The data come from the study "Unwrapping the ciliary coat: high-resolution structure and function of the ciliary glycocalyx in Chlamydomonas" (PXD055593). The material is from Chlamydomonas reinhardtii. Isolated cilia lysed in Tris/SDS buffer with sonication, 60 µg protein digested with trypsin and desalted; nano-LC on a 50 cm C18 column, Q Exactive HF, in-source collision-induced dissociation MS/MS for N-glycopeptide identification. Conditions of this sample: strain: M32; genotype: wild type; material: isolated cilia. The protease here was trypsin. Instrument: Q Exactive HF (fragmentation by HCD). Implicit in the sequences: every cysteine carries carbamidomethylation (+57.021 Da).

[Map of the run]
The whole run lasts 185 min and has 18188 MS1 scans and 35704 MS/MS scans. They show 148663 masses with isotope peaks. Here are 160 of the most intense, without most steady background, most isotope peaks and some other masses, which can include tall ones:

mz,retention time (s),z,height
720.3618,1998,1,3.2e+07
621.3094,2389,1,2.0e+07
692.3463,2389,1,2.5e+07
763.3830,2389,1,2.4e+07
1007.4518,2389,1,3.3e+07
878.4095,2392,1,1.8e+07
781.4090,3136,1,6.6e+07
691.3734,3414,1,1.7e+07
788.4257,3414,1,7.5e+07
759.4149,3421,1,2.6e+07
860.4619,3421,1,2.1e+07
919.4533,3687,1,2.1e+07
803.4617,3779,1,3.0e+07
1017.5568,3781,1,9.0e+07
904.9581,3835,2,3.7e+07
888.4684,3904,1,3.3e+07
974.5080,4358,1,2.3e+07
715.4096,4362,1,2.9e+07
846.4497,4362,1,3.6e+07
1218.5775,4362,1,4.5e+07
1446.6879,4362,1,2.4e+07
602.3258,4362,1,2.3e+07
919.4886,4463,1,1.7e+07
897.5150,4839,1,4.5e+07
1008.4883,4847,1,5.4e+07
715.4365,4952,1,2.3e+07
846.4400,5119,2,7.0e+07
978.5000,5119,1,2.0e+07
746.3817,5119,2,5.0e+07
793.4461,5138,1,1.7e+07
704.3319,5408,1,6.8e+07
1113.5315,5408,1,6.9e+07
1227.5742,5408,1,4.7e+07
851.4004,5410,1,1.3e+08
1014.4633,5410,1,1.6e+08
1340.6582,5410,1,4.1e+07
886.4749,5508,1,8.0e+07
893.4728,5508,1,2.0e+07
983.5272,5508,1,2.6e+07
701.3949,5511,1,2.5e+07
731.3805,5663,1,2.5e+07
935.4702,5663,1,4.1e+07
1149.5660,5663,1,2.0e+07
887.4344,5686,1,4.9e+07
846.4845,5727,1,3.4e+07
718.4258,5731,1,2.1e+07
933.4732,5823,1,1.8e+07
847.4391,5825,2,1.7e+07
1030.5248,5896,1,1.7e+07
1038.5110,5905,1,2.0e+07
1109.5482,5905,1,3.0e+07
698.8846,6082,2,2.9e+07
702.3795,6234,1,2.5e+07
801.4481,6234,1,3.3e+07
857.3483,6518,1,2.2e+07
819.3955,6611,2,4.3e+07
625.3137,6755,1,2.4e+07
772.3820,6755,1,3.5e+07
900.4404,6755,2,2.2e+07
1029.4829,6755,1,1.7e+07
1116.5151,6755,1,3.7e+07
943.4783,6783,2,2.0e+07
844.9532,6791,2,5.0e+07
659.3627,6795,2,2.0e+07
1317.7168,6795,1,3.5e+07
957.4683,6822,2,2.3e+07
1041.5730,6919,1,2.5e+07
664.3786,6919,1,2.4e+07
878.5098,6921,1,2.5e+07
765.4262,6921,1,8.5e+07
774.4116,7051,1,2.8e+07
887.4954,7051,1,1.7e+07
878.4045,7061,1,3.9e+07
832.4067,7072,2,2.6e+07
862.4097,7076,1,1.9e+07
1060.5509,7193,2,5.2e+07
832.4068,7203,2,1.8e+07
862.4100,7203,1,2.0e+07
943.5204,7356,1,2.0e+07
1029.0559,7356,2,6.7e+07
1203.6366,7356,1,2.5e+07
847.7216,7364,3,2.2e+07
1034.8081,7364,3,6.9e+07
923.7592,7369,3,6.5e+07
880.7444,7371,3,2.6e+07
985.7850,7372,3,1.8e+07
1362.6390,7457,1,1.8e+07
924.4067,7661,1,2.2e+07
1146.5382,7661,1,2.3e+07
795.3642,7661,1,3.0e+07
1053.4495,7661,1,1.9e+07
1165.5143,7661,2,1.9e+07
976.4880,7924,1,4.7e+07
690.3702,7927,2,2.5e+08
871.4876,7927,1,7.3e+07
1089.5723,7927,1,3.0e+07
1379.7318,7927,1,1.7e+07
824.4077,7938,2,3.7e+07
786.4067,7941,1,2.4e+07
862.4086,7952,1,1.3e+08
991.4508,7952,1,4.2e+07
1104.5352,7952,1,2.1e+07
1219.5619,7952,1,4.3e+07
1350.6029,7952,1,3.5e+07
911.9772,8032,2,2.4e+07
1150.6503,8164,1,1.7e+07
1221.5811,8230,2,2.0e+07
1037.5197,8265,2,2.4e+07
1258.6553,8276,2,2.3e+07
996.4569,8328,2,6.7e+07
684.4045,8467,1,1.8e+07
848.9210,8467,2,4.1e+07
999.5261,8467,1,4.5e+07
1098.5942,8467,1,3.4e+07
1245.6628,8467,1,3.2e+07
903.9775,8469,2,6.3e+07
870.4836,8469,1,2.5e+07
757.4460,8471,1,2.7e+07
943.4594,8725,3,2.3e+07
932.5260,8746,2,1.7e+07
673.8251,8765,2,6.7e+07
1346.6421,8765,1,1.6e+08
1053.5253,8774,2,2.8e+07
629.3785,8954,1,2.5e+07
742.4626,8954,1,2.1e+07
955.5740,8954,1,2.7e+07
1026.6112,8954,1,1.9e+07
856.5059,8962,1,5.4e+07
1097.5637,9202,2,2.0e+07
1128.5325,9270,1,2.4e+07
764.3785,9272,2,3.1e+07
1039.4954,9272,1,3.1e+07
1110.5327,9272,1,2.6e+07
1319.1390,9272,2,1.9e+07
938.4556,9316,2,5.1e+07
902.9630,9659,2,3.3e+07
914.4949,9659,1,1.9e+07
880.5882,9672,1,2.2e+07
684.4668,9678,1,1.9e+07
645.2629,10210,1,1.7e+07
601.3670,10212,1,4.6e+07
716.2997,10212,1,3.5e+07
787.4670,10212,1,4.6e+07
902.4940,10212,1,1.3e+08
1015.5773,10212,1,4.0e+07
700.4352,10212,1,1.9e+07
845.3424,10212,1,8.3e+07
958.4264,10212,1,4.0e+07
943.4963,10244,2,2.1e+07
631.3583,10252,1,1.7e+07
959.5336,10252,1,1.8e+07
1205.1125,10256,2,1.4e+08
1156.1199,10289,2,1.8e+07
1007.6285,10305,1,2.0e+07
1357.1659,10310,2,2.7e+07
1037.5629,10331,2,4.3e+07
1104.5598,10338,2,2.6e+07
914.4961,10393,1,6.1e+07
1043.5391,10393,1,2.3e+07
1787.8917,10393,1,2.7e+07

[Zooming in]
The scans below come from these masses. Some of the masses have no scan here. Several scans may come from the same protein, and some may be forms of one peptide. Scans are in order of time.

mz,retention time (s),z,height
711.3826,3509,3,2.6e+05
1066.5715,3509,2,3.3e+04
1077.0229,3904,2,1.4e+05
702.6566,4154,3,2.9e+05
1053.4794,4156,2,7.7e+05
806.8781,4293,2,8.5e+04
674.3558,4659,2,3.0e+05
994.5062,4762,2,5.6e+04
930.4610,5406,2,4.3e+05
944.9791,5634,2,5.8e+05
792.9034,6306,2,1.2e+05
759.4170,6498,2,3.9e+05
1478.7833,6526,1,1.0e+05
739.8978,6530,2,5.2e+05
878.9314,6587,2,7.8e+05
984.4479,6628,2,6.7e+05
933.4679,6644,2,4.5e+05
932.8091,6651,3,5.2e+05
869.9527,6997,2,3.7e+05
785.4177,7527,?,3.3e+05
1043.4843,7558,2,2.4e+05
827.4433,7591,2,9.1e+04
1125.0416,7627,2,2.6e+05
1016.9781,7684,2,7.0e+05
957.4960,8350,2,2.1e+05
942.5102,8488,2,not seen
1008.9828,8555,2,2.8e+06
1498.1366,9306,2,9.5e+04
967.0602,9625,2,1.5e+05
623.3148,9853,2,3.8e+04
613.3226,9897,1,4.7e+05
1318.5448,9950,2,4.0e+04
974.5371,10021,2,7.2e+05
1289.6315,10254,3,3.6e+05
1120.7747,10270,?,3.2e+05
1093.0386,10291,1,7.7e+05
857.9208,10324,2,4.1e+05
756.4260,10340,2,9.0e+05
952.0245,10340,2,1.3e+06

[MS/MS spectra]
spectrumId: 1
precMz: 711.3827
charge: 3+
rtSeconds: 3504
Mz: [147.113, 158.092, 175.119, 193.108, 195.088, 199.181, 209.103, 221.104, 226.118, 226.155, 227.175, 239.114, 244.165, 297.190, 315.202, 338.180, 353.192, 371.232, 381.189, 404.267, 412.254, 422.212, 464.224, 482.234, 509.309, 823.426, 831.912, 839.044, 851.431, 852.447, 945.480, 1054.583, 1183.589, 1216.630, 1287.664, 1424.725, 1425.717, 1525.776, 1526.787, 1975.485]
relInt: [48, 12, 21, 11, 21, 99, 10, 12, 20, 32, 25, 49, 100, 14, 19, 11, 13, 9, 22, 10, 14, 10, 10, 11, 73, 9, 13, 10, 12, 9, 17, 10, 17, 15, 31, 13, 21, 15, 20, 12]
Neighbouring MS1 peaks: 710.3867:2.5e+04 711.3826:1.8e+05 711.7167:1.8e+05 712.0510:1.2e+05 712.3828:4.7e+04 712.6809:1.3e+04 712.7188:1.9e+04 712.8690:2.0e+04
Putative IDs:
1. LIGSVHTHAYEERPGAVAPK | 99%
Assignments:
  147.113 y1
  244.165 y2
  315.202 y3
  1216.630 y11
  1287.664 y12
  1424.725 y13
  1525.776 y14
  227.175 b2
  371.232 b4
  226.155 y2-H2O
  297.190 y3-H2O
  199.181 a2
  209.103 internal HA
  221.104 internal HT-H2O
  226.118 internal PGA
  239.114 internal HT
  338.180 internal VHT
  381.189 internal GSVH
  1425.717 y13 isotope
  1526.787 y14 isotope

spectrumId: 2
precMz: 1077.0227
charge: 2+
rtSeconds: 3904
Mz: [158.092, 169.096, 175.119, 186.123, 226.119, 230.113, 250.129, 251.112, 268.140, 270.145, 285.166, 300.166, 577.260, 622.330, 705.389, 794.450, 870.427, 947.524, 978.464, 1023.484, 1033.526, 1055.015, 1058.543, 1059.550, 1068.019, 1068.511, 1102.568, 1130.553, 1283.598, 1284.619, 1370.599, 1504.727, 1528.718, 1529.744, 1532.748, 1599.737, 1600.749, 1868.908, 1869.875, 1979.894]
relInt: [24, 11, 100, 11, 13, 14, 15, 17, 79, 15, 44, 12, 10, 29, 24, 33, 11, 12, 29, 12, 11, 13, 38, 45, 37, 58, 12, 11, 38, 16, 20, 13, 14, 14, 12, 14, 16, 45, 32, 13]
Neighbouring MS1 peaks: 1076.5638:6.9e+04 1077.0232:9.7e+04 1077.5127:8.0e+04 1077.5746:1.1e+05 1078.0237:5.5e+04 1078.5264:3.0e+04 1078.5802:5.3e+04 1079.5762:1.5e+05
Putative IDs:
1. QRPATAGTSPYGGSAEAYAAAR | 90%
Assignments:
  175.119 y1
  622.330 y6
  1023.484 y11
  1283.598 y13
  1599.737 y17
  285.166 b2
  1130.553 b11
  158.092 y1-NH3
  300.166 y3-NH3
  268.140 b2-NH3
  1102.568 a11
  1068.019 parent-H2O^2
  1068.511 parent-NH3^2
  169.096 internal PA
  230.113 internal TAG
  270.145 internal PAT
  1600.749 y17 isotope

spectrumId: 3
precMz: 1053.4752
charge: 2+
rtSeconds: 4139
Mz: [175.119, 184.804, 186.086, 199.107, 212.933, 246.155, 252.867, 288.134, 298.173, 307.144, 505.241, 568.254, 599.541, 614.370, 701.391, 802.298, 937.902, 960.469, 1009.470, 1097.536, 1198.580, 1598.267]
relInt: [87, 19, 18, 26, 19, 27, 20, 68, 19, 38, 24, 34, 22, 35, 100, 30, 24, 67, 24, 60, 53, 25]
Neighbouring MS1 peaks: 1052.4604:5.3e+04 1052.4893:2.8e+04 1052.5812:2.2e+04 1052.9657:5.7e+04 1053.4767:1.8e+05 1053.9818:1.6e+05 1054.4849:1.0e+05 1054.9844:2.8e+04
Putative IDs:
1. YGTDGTQNATHGSDSPISAAR | 90%
Assignments:
  175.119 y1
  246.155 y2
  614.370 y6
  701.391 y7
  960.469 y10
  1097.536 y11
  1198.580 y12
  186.086 internal NA
  298.173 internal SPI

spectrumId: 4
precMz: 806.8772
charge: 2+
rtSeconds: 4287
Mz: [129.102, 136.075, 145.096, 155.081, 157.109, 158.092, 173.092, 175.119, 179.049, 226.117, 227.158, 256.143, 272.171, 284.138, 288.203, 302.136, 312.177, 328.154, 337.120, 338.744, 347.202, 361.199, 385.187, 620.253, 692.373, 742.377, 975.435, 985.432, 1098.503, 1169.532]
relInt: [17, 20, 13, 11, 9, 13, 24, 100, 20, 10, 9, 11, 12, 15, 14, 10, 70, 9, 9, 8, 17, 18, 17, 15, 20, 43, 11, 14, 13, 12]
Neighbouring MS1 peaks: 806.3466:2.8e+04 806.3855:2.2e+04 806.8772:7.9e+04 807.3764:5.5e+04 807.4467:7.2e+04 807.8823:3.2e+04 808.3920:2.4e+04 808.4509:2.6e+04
Putative IDs:
1. TAEAAALTSGYDDTAR | 90%
Assignments:
  175.119 y1
  347.202 y3
  985.432 y9
  1098.503 y10
  1169.532 y11
  173.092 b2
  302.136 b3
  157.109 y1-H2O
  158.092 y1-NH3
  155.081 b2-H2O
  145.096 a2
  136.075 imm(Y)

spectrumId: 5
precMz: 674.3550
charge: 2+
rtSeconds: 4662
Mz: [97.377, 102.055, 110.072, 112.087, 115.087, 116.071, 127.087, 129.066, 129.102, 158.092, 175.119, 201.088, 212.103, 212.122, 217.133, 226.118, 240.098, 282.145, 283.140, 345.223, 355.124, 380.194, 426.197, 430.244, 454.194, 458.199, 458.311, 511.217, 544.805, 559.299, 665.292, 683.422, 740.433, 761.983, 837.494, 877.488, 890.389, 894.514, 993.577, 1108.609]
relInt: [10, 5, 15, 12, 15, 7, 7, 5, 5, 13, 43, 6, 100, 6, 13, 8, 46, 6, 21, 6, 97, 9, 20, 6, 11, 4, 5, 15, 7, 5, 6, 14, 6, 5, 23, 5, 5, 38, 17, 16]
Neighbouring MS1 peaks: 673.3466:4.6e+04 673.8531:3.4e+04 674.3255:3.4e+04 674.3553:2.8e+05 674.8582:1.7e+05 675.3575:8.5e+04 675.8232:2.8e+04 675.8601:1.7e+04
Putative IDs:
1. QE(-18.01)DVGPGPQLAVR | 85%
Assignments:
  175.119 y1
  345.223 y3
  458.311 y4
  683.422 y6
  740.433 y7
  837.494 y8
  894.514 y9
  993.577 y10
  1108.609 y11
  240.098 b2
  355.124 b3
  454.194 b4
  511.217 b5
  665.292 b7
  890.389 b9
  158.092 y1-NH3
  877.488 y9-NH3
  212.103 a2
  426.197 a4
  226.118 internal PQ
  283.140 internal GPQ
  380.194 internal PGPQ
  112.087 imm(R-NH3)

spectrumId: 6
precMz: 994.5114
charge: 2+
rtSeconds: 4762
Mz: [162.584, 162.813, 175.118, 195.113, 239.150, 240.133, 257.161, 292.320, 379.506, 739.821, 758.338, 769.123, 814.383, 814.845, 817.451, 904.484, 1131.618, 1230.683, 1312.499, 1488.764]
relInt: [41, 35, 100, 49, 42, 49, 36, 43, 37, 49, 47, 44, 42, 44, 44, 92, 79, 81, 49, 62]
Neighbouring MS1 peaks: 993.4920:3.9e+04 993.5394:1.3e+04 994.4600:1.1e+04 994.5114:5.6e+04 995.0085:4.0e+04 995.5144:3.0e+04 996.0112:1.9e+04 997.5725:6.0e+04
Putative IDs:
1. KQQDEEVNLSTAIQTQR | 90%
Assignments:
  175.118 y1
  817.451 y7
  904.484 y8
  1131.618 y10
  1230.683 y11
  1488.764 y13
  257.161 b2
  758.338 b6
  239.150 b2-H2O
  240.133 b2-NH3

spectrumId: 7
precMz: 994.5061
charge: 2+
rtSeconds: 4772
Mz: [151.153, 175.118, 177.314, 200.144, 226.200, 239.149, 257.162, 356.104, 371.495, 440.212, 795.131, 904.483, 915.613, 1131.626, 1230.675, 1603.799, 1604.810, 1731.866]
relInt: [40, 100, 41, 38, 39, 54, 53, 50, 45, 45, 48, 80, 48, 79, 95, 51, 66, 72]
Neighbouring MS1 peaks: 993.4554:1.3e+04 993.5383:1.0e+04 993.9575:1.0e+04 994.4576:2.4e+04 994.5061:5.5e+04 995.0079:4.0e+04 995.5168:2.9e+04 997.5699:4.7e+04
Same precursor as scan 6 and at about the same time. Shared peaks include scan 6's b2, y1, y8, y10 and y11.
Putative IDs:
1. KQQDEEVNLSTAIQTQR | 90%
Assignments:
  175.118 y1
  904.483 y8
  1131.626 y10
  1230.675 y11
  1603.799 y14
  1731.866 y15
  257.162 b2
  239.149 b2-H2O
  1604.810 y14 isotope

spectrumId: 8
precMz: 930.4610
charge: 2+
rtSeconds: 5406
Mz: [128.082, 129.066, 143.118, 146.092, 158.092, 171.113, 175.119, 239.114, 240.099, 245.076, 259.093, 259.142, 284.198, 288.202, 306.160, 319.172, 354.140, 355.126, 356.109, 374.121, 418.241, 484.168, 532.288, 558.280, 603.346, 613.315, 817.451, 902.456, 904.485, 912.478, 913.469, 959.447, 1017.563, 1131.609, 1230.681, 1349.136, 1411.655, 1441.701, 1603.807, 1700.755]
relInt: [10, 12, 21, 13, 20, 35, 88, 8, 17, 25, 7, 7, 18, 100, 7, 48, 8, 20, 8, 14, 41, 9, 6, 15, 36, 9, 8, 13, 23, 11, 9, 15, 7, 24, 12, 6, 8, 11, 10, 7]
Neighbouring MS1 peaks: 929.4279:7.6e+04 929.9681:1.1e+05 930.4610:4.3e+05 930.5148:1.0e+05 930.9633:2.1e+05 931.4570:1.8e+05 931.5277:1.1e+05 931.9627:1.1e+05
Compared with scan 7, this peptide measures about 128.09 Da lighter. The peaks in common include that scan's y1, y8, y10, y11 and y14.
Putative IDs:
1. QQDEEVNLSTAIQTQR | 99%
Assignments:
  175.119 y1
  532.288 y4
  817.451 y7
  904.485 y8
  1017.563 y9
  1131.609 y10
  1230.681 y11
  1603.807 y14
  158.092 y1-NH3
  239.114 b2-H2O
  240.099 b2-NH3
  354.140 b3-H2O
  355.126 b3-NH3
  484.168 b4-NH3
  356.109 internal DEE-H2O
  374.121 internal DEE

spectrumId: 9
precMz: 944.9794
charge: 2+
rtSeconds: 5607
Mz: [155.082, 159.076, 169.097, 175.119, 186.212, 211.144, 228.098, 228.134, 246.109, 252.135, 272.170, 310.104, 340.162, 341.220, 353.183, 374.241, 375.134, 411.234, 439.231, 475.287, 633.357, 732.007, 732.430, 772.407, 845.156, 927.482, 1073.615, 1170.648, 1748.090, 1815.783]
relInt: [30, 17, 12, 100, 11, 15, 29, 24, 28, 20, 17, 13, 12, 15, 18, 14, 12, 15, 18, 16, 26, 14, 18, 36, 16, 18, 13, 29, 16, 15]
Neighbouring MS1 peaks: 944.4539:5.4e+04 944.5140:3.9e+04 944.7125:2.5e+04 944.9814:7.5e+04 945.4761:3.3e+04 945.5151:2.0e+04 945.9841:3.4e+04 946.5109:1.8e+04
Putative IDs:
1. TGSVGAMDPGGAGVVGTTGGLK | 90%
Assignments:
  374.241 y4
  475.287 y5
  633.357 y7
  732.430 y8
  1170.648 y14
  159.076 b2
  246.109 b3
  228.098 b3-H2O
  228.134 internal VGA
  340.162 internal PGGAG
  375.134 internal GAMD
  439.231 internal PGGAGV

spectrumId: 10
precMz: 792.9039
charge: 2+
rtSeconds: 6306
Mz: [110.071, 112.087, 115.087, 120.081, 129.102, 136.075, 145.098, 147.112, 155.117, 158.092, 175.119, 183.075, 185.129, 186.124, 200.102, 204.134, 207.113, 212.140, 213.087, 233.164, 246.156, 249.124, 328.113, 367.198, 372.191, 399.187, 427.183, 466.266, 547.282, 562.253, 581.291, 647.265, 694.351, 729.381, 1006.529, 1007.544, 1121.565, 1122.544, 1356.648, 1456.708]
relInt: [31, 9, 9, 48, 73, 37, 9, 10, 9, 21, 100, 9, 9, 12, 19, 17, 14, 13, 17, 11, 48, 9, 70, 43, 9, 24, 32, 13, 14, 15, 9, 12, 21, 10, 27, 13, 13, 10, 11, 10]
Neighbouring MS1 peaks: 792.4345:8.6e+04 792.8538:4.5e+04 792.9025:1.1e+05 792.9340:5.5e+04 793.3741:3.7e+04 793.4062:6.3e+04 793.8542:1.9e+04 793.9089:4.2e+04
Putative IDs:
1. KTAYDNVVATFEAR | 90%
Assignments:
  175.119 y1
  246.156 y2
  694.351 y6
  1006.529 y9
  1121.565 y10
  1456.708 y13
  158.092 y1-NH3
  212.140 b2-H2O
  562.253 b5-NH3
  112.087 imm(R-NH3)
  120.081 imm(F)
  136.075 imm(Y)

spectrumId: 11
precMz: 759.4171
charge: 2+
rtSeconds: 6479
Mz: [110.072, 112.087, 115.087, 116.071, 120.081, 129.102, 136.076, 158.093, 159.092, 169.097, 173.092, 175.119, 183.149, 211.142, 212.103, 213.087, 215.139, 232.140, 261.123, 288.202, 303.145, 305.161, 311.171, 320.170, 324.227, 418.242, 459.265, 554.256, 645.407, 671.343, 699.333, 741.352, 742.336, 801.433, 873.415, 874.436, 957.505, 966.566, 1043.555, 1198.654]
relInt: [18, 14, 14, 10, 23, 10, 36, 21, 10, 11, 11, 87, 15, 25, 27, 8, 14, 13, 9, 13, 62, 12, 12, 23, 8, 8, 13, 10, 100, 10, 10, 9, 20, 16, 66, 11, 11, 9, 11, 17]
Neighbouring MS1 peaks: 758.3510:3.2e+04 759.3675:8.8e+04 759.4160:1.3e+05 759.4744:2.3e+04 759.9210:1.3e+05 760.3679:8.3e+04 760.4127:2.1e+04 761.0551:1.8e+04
Putative IDs:
1. YRPNVQDPLLFR | 90%
Assignments:
  175.119 y1
  645.407 y5
  1198.654 y10
  320.170 b2
  873.415 b7
  158.093 y1-NH3
  305.161 y2-NH3
  418.242 y3-NH3
  303.145 b2-NH3
  183.149 internal PL-CO
  211.142 internal PL
  212.103 internal PN
  213.087 internal DP
  311.171 internal PNV
  324.227 internal PLL
  554.256 internal PNVQD
  112.087 imm(R-NH3)
  120.081 imm(F)
  136.076 imm(Y)

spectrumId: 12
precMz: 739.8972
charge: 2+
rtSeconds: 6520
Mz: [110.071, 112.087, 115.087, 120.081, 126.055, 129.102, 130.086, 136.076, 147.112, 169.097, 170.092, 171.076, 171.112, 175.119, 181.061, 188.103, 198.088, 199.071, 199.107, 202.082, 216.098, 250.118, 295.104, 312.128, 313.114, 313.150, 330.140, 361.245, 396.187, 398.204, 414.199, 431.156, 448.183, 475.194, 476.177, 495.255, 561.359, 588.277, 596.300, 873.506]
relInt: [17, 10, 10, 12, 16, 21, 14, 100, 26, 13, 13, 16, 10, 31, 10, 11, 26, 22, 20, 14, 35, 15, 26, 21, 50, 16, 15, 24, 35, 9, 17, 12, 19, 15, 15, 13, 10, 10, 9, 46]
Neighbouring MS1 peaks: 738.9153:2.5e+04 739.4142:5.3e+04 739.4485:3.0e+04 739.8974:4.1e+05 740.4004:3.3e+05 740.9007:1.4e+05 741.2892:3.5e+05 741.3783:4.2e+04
Putative IDs:
1. QSNYLPTNTVTLK | 99%
Assignments:
  147.112 y1
  361.245 y3
  561.359 y5
  873.506 y8
  216.098 b2
  330.140 b3
  129.102 y1-H2O
  130.086 y1-NH3
  198.088 b2-H2O
  199.071 b2-NH3
  312.128 b3-H2O
  313.114 b3-NH3
  475.194 b4-H2O
  476.177 b4-NH3
  588.277 b5-H2O
  188.103 a2
  171.112 internal PT-CO
  199.107 internal PT
  202.082 internal SN
  313.150 internal PTN
  414.199 internal PTNT
  136.076 imm(Y)

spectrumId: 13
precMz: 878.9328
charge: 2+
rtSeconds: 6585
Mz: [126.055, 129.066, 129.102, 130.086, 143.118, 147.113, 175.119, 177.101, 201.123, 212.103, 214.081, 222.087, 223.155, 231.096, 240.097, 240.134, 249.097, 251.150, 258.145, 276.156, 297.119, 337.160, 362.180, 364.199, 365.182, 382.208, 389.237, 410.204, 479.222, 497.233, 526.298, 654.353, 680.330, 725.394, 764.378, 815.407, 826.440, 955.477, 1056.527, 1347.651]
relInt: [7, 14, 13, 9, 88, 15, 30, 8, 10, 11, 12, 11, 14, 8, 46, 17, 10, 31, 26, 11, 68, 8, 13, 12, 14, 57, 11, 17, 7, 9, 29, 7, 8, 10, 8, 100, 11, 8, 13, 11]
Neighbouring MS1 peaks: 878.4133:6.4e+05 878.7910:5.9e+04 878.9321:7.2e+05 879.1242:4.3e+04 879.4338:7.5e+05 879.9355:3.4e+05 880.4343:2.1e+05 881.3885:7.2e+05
Putative IDs:
1. (-17.03)-QQGISGFTETAQHLEK | 99%
Assignments:
  147.113 y1
  276.156 y2
  389.237 y3
  526.298 y4
  654.353 y5
  725.394 y6
  826.440 y7
  955.477 y8
  1056.527 y9
  1347.651 y12
  240.097 b2
  297.119 b3
  410.204 b4
  497.233 b5
  129.102 y1-H2O
  130.086 y1-NH3
  258.145 y2-H2O
  222.087 b2-H2O
  479.222 b5-H2O
  212.103 a2
  382.208 a4
  201.123 internal IS
  223.155 internal HL-CO
  231.096 internal TE
  251.150 internal HL
  337.160 internal AQH

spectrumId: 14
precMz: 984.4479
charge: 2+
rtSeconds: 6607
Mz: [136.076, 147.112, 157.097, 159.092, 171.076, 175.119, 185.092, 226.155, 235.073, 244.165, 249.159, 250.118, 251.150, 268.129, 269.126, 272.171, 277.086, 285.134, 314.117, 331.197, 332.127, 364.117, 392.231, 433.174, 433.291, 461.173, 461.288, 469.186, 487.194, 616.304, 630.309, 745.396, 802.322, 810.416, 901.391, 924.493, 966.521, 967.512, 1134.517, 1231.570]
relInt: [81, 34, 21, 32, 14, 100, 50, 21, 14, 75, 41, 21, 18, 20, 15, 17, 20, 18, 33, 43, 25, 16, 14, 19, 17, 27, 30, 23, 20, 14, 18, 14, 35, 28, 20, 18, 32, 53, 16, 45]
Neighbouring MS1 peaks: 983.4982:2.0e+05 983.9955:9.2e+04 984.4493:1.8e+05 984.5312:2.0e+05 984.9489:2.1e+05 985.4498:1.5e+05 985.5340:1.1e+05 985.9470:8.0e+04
Putative IDs:
1. YLPSM(+15.99)EPGGGSMWEVSPK | 90%
Assignments:
  147.112 y1
  244.165 y2
  331.197 y3
  745.396 y6
  1134.517 y11
  1231.570 y12
  226.155 y2-H2O
  249.159 a2
  269.126 internal PGGG
  314.117 internal PSM(+15.99)-H2O
  332.127 internal PSM(+15.99)
  364.117 internal SM(+15.99)E
  487.194 internal PGGGSM
  136.076 imm(Y)
  159.092 imm(W)

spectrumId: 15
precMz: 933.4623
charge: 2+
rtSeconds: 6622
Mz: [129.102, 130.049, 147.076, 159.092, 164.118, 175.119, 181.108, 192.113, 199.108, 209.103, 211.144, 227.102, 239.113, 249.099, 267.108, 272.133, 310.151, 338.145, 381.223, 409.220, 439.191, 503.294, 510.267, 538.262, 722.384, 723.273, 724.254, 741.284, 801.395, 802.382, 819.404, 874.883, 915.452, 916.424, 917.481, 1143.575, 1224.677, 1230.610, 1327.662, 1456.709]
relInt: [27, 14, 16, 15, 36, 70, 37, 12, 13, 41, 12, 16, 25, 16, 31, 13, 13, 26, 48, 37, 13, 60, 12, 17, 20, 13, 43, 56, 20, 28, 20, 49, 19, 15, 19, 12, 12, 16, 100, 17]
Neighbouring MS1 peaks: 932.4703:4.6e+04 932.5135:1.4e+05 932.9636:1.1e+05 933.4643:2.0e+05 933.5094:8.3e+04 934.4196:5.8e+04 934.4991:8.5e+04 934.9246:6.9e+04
Putative IDs:
1. VTAHEPSPEWLDTLNR via the M+1 peak | 99%
Assignments:
  175.119 y1
  503.294 y4
  917.481 y7
  1143.575 y9
  1230.610 y10
  1327.662 y11
  1456.709 y12
  409.220 b4
  538.262 b5
  819.404 b8
  272.133 y2-NH3
  801.395 b8-H2O
  381.223 a4
  510.267 a5
  310.151 internal TAH
  338.145 internal AHE
  439.191 internal TAHE
  159.092 imm(W)

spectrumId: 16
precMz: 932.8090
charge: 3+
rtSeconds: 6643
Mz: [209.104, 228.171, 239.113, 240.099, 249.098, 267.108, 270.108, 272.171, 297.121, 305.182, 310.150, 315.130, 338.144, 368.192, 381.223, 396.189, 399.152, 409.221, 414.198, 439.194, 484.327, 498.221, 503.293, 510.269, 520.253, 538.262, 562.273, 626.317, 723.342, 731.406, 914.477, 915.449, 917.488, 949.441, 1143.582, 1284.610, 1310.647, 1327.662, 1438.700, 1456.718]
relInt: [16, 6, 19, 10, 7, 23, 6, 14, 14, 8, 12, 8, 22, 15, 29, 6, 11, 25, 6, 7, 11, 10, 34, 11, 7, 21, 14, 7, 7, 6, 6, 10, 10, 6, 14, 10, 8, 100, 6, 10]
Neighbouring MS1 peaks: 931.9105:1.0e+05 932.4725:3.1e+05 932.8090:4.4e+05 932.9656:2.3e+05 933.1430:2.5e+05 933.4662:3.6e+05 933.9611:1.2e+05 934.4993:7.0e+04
Putative IDs:
1. TGSGRSTVGKVTAHEPSPEWLDTLNR via the M+1 peak | 60%
Assignments:
  503.293 y4
  731.406 y6
  917.488 y7
  1143.582 y9
  1327.662 y11
  1456.718 y12
  1310.647 y11-NH3
  1438.700 y12-H2O
  914.477 b10-NH3
  310.150 internal TAH
  338.144 internal AHE
  409.221 internal VTAH
  439.194 internal TAHE

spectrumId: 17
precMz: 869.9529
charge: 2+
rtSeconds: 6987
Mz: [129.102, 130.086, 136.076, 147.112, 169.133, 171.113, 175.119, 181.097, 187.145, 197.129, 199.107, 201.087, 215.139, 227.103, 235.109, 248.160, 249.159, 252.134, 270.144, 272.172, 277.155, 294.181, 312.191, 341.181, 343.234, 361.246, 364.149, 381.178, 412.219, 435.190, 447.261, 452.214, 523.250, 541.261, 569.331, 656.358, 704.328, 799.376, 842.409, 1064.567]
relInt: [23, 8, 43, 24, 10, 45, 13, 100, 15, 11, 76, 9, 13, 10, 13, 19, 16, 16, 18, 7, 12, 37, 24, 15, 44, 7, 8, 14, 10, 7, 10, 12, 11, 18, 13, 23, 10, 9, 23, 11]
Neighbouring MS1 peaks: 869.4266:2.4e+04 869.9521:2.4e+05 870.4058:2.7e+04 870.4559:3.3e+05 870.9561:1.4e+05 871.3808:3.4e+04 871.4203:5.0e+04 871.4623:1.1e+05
Putative IDs:
1. PTIYAEPTAAAEYITK | 85%
Assignments:
  147.112 y1
  248.160 y2
  361.246 y3
  1064.567 y10
  199.107 b2
  312.191 b3
  129.102 y1-H2O
  130.086 y1-NH3
  343.234 y3-H2O
  181.097 b2-H2O
  294.181 b3-H2O
  171.113 a2
  187.145 internal TI-CO
  197.129 internal TI-H2O
  201.087 internal AE
  215.139 internal TI
  227.103 internal EP
  235.109 internal YA
  249.159 internal IY-CO
  252.134 internal PTA-H2O
  270.144 internal PTA
  277.155 internal IY
  341.181 internal PTAA
  364.149 internal YAE
  412.219 internal PTAAA
  435.190 internal AAEY
  541.261 internal PTAAAE
  136.076 imm(Y)

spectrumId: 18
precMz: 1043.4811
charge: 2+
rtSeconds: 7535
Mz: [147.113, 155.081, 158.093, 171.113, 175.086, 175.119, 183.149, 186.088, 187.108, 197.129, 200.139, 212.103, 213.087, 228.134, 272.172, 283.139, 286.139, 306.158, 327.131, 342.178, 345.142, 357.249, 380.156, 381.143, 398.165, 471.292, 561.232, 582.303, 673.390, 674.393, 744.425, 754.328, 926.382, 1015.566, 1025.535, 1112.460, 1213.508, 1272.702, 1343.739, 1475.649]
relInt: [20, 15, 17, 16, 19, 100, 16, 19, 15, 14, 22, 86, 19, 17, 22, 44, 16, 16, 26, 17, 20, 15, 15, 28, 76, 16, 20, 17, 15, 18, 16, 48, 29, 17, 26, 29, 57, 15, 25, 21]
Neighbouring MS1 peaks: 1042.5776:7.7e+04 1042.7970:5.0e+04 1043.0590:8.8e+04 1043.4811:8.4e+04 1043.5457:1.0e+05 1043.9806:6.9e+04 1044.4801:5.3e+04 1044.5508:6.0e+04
Putative IDs:
1. VLPNADYVTWGDYAANCR via the M+1 peak | 80%
2. VLPN(+0.98)ADYVTWGDYAANCR | 10%
Deamidation and a 13C precursor both add about 1 Da.
Assignments for the first candidate:
  175.119 y1
  754.328 y6
  926.382 y8
  1112.460 y9
  1213.508 y10
  1475.649 y12
  158.093 y1-NH3
  283.139 internal PNA
  398.165 internal PNAD
  561.232 internal PNADY

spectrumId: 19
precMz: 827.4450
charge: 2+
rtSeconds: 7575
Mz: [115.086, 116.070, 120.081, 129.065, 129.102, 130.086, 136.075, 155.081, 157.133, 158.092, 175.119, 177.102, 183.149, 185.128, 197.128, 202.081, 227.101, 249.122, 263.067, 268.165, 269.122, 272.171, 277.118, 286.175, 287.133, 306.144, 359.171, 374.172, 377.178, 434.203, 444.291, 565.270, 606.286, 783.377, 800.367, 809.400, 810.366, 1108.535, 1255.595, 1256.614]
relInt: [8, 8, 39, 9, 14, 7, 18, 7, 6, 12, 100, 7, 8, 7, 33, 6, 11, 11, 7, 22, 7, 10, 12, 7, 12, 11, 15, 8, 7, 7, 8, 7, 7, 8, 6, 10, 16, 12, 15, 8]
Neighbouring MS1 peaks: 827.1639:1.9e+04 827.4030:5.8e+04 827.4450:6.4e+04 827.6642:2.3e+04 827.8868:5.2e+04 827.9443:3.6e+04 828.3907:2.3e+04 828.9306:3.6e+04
Putative IDs:
1. LTALFGSANGYDVAVR | 90%
Assignments:
  175.119 y1
  444.291 y4
  1108.535 y11
  1255.595 y12
  286.175 b3
  158.092 y1-NH3
  197.128 b2-H2O
  268.165 b3-H2O
  157.133 internal AL-CO
  185.128 internal AL
  120.081 imm(F)
  136.075 imm(Y)

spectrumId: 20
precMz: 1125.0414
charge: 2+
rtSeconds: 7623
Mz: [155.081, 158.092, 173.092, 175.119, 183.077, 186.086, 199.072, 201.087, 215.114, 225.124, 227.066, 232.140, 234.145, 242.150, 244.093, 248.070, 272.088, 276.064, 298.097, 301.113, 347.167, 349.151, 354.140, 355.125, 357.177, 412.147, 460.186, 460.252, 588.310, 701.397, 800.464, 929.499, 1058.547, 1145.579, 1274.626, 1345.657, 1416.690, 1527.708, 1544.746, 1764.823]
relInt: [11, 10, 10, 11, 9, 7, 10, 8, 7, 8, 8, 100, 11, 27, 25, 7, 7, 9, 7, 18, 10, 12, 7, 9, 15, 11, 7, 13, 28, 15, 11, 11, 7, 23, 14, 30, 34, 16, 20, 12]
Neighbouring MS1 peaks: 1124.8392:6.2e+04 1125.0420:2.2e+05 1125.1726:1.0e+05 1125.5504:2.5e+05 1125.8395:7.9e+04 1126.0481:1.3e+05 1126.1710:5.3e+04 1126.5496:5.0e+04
Putative IDs:
1. LQDQGYQAAESEEVLGALDGR | 99%
Assignments:
  175.119 y1
  232.140 y2
  347.167 y3
  460.252 y4
  588.310 y6
  701.397 y7
  800.464 y8
  929.499 y9
  1058.547 y10
  1145.579 y11
  1274.626 y12
  1345.657 y13
  1416.690 y14
  1544.746 y15
  1764.823 y17
  242.150 b2
  357.177 b3
  158.092 y1-NH3
  215.114 y2-NH3
  225.124 b2-NH3
  173.092 internal AE-CO
  183.077 internal AE-H2O
  186.086 internal QG
  201.087 internal AE
  244.093 internal QD
  301.113 internal DQG
  349.151 internal QGY

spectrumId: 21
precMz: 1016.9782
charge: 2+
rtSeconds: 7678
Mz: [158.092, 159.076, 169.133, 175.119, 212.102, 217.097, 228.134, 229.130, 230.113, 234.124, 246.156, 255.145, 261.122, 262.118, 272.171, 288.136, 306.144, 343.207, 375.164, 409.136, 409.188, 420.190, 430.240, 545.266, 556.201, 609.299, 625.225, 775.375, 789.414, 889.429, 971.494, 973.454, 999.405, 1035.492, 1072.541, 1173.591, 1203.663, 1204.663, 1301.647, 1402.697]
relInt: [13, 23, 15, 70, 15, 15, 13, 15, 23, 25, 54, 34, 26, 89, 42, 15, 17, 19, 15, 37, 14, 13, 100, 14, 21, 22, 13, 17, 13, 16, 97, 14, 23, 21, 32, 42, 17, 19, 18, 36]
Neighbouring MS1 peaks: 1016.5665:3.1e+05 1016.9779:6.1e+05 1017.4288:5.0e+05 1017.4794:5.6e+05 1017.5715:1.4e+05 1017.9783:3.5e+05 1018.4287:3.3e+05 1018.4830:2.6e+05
Putative IDs:
1. SAFNFTQTTPVFM(+15.99)DSAPR | 99%
Assignments:
  175.119 y1
  272.171 y2
  343.207 y3
  430.240 y4
  545.266 y5
  1035.492 y9
  973.454 y17^2
  159.076 b2
  306.144 b3
  420.190 b4
  158.092 y1-NH3
  255.145 y2-NH3
  775.375 y7-CH4SO
  971.494 y9-CH4SO
  1072.541 y10-CH4SO
  1173.591 y11-CH4SO
  1301.647 y12-CH4SO
  1402.697 y13-CH4SO
  288.136 b3-H2O
  409.188 internal FNF

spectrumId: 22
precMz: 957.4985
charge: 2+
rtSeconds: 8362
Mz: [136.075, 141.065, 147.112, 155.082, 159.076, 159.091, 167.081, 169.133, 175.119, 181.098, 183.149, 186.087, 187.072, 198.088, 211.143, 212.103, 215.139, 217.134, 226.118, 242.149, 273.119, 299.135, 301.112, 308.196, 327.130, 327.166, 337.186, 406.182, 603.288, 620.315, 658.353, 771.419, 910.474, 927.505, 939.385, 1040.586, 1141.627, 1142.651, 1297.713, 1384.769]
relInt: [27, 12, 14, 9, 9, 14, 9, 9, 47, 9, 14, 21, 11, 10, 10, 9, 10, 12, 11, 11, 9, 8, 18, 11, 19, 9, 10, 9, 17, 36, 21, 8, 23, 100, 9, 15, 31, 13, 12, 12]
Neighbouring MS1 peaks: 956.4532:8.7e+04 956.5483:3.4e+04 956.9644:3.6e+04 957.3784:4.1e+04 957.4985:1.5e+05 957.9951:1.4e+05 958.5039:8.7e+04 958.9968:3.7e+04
Putative IDs:
1. GGADASASGVTLPPIPSFNR | 90%
Assignments:
  175.119 y1
  620.315 y5
  927.505 y8
  1040.586 y9
  1141.627 y10
  1297.713 y12
  1384.769 y13
  186.087 b3
  301.112 b4
  603.288 y5-NH3
  910.474 y8-NH3
  273.119 a4
  141.065 internal AS-H2O
  159.076 internal AS
  183.149 internal LP-CO
  187.072 internal AD
  211.143 internal LP
  215.139 internal TL
  308.196 internal LPP

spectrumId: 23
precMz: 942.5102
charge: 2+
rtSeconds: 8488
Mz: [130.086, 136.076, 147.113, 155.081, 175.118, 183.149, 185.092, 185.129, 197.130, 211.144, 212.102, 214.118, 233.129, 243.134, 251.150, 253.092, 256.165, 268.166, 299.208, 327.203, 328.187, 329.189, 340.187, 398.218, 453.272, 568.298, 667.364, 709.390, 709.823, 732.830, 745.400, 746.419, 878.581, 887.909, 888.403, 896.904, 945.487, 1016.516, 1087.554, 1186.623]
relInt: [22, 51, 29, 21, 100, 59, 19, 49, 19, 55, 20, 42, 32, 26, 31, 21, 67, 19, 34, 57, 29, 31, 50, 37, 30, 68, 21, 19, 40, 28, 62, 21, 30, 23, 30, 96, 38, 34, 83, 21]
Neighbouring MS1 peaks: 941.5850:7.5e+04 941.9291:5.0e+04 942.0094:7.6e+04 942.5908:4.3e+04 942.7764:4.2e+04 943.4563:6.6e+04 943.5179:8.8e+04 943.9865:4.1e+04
Putative IDs:
1. LAAALEQVAAAEPSLAAMR via the M+1 peak | 98%
Assignments:
  175.118 y1
  745.400 y7
  945.487 y9
  1016.516 y10
  1087.554 y11
  1186.623 y12
  185.129 b2
  256.165 b3
  327.203 b4
  299.208 a4
  214.118 internal AAA

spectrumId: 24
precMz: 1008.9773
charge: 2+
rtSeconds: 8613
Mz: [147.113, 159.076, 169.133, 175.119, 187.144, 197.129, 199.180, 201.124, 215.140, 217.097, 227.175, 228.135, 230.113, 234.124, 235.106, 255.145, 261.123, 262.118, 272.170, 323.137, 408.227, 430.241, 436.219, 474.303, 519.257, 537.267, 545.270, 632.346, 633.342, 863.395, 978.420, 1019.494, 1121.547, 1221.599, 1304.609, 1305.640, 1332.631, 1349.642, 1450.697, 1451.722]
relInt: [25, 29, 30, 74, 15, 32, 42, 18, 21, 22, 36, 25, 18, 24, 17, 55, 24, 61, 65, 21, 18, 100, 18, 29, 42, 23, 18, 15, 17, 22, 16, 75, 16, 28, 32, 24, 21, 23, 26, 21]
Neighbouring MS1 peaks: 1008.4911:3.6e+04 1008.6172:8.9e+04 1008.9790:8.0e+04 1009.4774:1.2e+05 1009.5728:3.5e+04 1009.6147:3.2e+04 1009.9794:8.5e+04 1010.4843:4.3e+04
Compared with scan 21, the neutral mass is about 16.00 Da lighter. Shared peaks include that scan's b2, y1, y2, y4 and y5. Shifted by that mass: scan 21's y9 to 1019.494.
Putative IDs:
1. SAFNFTQTTPVFMDSAPR | 99%
Assignments:
  175.119 y1
  272.170 y2
  430.241 y4
  545.270 y5
  1019.494 y9
  1221.599 y11
  1349.642 y12
  1450.697 y13
  159.076 b2
  255.145 y2-NH3
  1332.631 y12-NH3
  169.133 internal PV-CO
  197.129 internal PV
  230.113 internal TQ
  234.124 internal FN-CO
  262.118 internal FN

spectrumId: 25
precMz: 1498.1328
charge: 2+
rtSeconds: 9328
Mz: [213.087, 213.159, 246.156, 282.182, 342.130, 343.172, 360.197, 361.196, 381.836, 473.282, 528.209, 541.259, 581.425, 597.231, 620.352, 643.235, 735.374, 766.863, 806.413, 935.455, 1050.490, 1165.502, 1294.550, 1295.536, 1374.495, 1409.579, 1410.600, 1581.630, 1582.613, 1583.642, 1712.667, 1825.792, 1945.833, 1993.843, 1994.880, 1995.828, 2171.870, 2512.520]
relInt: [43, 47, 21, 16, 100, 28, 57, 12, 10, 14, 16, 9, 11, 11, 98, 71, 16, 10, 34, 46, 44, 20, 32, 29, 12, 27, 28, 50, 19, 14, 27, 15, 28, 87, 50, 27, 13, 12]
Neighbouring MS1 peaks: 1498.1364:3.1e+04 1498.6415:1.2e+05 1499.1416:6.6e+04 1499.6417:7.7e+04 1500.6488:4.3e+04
Putative IDs:
1. VLM(+15.99)PDEWDPALMGDDEDDEADFINAR | 95%
Assignments:
  246.156 y2
  473.282 y4
  620.352 y5
  735.374 y6
  806.413 y7
  935.455 y8
  1050.490 y9
  1165.502 y10
  1294.550 y11
  1409.579 y12
  1581.630 y14
  1712.667 y15
  1993.843 y18
  213.159 b2
  360.197 b3
  343.172 y3-NH3
  213.087 internal PD
  282.182 internal PAL
  342.130 internal PDE
  528.209 internal PDEW
  643.235 internal PDEWD

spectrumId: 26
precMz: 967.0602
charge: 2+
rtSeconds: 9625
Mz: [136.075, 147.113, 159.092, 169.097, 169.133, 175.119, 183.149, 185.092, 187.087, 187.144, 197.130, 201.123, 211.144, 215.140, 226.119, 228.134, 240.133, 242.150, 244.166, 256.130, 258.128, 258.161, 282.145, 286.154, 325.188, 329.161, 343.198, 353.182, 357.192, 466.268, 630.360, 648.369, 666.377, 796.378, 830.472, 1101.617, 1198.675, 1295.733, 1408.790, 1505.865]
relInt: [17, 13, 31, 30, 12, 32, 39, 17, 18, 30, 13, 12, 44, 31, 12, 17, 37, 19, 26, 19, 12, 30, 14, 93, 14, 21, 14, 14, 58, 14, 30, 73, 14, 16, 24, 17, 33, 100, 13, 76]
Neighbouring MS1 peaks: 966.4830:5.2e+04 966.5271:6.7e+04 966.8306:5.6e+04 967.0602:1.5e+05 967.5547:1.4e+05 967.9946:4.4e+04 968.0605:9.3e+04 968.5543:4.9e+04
Putative IDs:
1. VWAAPLPPSAISLPSSALR | 99%
Assignments:
  175.119 y1
  630.360 y6
  830.472 y8
  1101.617 y11
  1198.675 y12
  1295.733 y13
  648.369 y13^2
  1505.865 y15
  286.154 b2
  357.192 b3
  258.161 a2
  169.097 internal AP
  183.149 internal PL-CO
  185.092 internal PS
  201.123 internal IS
  211.144 internal PL
  240.133 internal AAP
  256.130 internal PSA
  282.145 internal PPS
  329.161 internal WAA
  353.182 internal PPSA
  466.268 internal PPSAI
  159.092 imm(W)

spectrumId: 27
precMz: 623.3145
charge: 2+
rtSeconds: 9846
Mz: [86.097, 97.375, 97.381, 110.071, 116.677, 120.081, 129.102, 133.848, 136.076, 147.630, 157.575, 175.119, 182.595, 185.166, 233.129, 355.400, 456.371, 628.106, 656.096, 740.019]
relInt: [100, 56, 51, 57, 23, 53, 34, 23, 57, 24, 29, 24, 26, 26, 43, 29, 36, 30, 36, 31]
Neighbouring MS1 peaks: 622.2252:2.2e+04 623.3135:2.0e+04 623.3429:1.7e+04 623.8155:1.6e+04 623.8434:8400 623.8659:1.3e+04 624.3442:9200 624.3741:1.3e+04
Putative IDs: not identified

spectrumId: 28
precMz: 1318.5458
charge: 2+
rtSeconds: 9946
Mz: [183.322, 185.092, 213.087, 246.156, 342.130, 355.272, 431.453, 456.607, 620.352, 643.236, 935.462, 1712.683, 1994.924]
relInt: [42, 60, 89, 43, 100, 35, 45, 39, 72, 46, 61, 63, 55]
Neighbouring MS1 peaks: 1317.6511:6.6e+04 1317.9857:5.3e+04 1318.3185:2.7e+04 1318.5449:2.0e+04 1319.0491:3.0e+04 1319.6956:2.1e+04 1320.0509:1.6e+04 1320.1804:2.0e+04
Relative to scan 25, the neutral mass is about 359.17 Da lighter. Recurring here: that scan's y2, y5, y8 and y15.
Putative IDs:
1. PDEWDPALMGDDEDDEADFINAR | 90%
Assignments:
  246.156 y2
  620.352 y5
  935.462 y8
  1712.683 y15
  213.087 b2
  342.130 b3
  643.236 b5
  185.092 a2

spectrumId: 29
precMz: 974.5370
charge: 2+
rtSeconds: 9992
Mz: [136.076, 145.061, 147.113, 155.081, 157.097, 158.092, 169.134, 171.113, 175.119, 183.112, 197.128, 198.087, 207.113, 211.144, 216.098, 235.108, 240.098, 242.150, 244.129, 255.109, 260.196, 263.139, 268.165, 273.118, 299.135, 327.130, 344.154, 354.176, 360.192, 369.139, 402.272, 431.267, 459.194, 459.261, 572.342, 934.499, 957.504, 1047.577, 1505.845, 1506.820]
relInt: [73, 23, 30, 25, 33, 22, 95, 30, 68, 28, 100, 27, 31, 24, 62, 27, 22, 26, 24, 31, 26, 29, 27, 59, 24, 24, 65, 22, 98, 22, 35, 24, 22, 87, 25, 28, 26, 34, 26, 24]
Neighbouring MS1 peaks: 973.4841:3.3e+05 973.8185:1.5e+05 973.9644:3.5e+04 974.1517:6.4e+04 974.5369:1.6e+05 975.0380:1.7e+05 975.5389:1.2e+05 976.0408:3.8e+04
Putative IDs:
1. VGSQAPVYVIQQEFAALK | 90%
Assignments:
  147.113 y1
  260.196 y2
  402.272 y4
  934.499 y8
  1047.577 y9
  1505.845 y13
  157.097 b2
  244.129 b3
  354.176 b4-H2O
  255.109 internal GSQ-H2O
  268.165 internal APV
  273.118 internal GSQ
  344.154 internal GSQA
  360.192 internal PVY
  459.261 internal PVYV
  572.342 internal PVYVI
  136.076 imm(Y)

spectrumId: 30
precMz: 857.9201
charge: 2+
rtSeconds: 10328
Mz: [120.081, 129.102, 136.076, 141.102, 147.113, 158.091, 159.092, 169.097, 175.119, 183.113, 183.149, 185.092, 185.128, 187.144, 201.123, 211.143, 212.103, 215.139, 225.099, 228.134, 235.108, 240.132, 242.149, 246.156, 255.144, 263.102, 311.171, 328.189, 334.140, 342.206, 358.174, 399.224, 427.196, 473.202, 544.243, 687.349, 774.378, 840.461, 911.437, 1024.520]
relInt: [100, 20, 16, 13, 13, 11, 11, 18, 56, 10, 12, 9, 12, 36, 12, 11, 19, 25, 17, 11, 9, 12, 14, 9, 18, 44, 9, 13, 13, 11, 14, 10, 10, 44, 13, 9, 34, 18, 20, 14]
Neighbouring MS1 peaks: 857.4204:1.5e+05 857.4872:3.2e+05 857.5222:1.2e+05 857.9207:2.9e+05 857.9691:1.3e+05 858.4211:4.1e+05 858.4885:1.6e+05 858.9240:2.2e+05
Putative IDs:
1. (-17.03)-QVFDAFLHSFTTYR | 99%
Assignments:
  175.119 y1
  687.349 y5
  774.378 y6
  911.437 y7
  1024.520 y8
  358.174 b3
  473.202 b4
  544.243 b5
  158.091 y1-NH3
  183.113 a2
  225.099 internal HS
  235.108 internal SF
  263.102 internal FD
  334.140 internal FDA
  120.081 imm(F)
  136.076 imm(Y)

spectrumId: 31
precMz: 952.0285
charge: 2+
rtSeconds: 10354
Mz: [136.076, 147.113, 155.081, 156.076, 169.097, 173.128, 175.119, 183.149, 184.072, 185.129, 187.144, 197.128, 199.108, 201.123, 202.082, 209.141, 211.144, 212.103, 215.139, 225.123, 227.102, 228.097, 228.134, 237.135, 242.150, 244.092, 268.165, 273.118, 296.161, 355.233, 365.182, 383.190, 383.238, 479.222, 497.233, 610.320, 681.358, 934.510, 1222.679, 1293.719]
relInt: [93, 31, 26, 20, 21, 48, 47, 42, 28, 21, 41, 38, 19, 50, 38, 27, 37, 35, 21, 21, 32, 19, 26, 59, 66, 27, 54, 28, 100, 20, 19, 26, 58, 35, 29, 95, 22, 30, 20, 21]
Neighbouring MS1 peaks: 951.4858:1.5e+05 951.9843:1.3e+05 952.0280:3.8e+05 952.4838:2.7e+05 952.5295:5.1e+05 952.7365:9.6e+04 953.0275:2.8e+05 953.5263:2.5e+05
Putative IDs:
1. (-17.03)-QLASNIAALVDDLNVHVK | 90%
Assignments:
  147.113 y1
  383.238 y3
  1222.679 y11
  1293.719 y12
  225.123 b2
  296.161 b3
  383.190 b4
  497.233 b5
  610.320 b6
  681.358 b7
  365.182 b4-H2O
  479.222 b5-H2O
  197.128 a2
  268.165 a3
  273.118 internal ASN
  355.233 internal AALV

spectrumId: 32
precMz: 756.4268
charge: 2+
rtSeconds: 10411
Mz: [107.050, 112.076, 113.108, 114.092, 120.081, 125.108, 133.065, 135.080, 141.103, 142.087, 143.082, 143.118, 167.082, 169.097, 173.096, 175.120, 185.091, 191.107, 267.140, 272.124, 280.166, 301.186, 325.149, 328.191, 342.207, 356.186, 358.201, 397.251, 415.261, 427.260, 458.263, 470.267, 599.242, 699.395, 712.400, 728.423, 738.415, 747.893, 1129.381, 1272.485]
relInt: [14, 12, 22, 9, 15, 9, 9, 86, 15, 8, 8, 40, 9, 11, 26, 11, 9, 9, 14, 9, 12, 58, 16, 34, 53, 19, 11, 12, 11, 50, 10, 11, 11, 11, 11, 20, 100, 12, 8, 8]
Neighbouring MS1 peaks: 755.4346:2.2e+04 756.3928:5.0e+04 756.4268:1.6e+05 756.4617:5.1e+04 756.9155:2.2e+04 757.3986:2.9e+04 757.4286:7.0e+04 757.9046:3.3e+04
Putative IDs: no peptide assigned

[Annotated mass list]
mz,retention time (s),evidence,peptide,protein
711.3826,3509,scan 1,LIGSVHTHAYEERPGAVAPK,Uncharacterized protein (A8IZF3)
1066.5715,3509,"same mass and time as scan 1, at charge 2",LIGSVHTHAYEERPGAVAPK,Uncharacterized protein (A8IZF3)
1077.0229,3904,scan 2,QRPATAGTSPYGGSAEAYAAAR,Uncharacterized protein (A8IZF3)
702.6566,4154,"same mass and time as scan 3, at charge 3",YGTDGTQNATHGSDSPISAAR,Nucleoside diphosphate kinase 6 (Q69B19)
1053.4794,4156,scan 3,YGTDGTQNATHGSDSPISAAR,Nucleoside diphosphate kinase 6 (Q69B19)
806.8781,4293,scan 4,TAEAAALTSGYDDTAR,Cilia- and flagella-associated protein 157 (A0A2K3DG57)
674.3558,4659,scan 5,QE(-18.01)DVGPGPQLAVR,Uncharacterized protein (A8IZF3)
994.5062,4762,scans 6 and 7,KQQDEEVNLSTAIQTQR,IFT81
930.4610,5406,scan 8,QQDEEVNLSTAIQTQR,IFT81
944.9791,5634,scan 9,TGSVGAMDPGGAGVVGTTGGLK,Flagellar associated protein (A0A2K3DQN7)
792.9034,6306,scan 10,KTAYDNVVATFEAR,IFT81
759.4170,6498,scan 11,YRPNVQDPLLFR,IFT81
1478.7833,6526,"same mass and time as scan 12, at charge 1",QSNYLPTNTVTLK,CFAP126
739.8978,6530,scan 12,QSNYLPTNTVTLK,CFAP126
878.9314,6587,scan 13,(-17.03)-QQGISGFTETAQHLEK,IFT81
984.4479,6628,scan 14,YLPSM(+15.99)EPGGGSMWEVSPK,Uncharacterized protein (A8IZF3)
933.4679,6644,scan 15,VTAHEPSPEWLDTLNR via the M+1 peak,Flagellar associated protein (A0A2K3DQN7)
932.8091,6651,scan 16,TGSGRSTVGKVTAHEPSPEWLDTLNR via the M+1 peak (uncertain),"Flagellar associated protein (A0A2K3DQN7), if the peptide is right"
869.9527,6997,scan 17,PTIYAEPTAAAEYITK,Nucleoside diphosphate kinase 6 (Q69B19)
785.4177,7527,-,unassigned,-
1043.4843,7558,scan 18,VLPNADYVTWGDYAANCR via the M+1 peak (uncertain),Flagellar associated protein (A0A2K3DQN7)
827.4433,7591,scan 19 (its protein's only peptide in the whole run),LTALFGSANGYDVAVR,Pherophorin domain-containing protein (A0A2K3CP83) (rests on one peptide)
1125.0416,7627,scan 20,LQDQGYQAAESEEVLGALDGR,Cilia- and flagella-associated protein 157 (A0A2K3DG57)
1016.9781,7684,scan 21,SAFNFTQTTPVFM(+15.99)DSAPR,CFAP126
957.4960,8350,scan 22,GGADASASGVTLPPIPSFNR,Cilia- and flagella-associated protein 157 (A0A2K3DG57)
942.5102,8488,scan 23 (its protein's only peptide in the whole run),LAAALEQVAAAEPSLAAMR via the M+1 peak,Uncharacterized protein (A0A2K3D6S4) (rests on one peptide)
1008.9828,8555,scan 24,SAFNFTQTTPVFMDSAPR,CFAP126
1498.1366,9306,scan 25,VLM(+15.99)PDEWDPALMGDDEDDEADFINAR,Nucleoside diphosphate kinase 6 (Q69B19)
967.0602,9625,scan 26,VWAAPLPPSAISLPSSALR,Flagellar associated protein (A0A2K3DQN7)
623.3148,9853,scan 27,unassigned,-
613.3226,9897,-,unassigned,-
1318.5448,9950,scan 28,PDEWDPALMGDDEDDEADFINAR,Nucleoside diphosphate kinase 6 (Q69B19)
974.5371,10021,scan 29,VGSQAPVYVIQQEFAALK,IFT74
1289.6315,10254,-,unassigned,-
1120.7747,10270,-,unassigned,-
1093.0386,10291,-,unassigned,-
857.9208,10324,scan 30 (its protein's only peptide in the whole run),(-17.03)-QVFDAFLHSFTTYR,Translin-associated factor X-interacting protein 1 N-terminal domain-containing protein (A0A2K3DAK4) (rests on one peptide)
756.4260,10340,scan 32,unassigned,-
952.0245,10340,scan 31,(-17.03)-QLASNIAALVDDLNVHVK,IFT74

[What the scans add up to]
- Scans 1, 2, 5 and 14: 4 peptides of Uncharacterized protein (CHLRE_08g375050v5, A8IZF3). These scans cover residues 38-57, 133-145, 162-179 and 207-228 of its 287 residues.
- Scans 3, 17, 25 and 28: 4 peptides of Nucleoside diphosphate kinase 6 (CHLRE_16g654300v5, Q69B19). These scans cover residues 111-131, 144-159 and 202-227 of its 586 residues.
- Scans 4, 20 and 22: 3 peptides of Cilia- and flagella-associated protein 157 (CHLRE_08g358528v5, A0A2K3DG57). These scans cover residues 285-305, 338-353 and 476-495 of its 697 residues.
- Scans 6, 7, 8, 10, 11 and 13: 5 peptides of Intraflagellar transport protein 81 (IFT81, Q68RJ5). These scans cover residues 74-85, 212-228, 453-468 and 530-543 of its 683 residues.
- Scans 9, 15, 18 and 26: 4 peptides of Flagellar associated protein (CHLRE_06g297200v5, A0A2K3DQN7). These scans cover residues 186-201, 235-256, 330-348 and 403-420 of its 446 residues. Scan 16 may belong here too.
- Scans 12, 21 and 24: 2 peptides of Protein Flattop homolog (CFAP126, A8IVJ1). These scans cover residues 71-88 and 110-122 of its 137 residues.
- Scans 29 and 31: 2 peptides of Intraflagellar transport protein 74 (IFT74, Q6RCE1). These scans cover residues 202-219 and 620-637 of its 641 residues.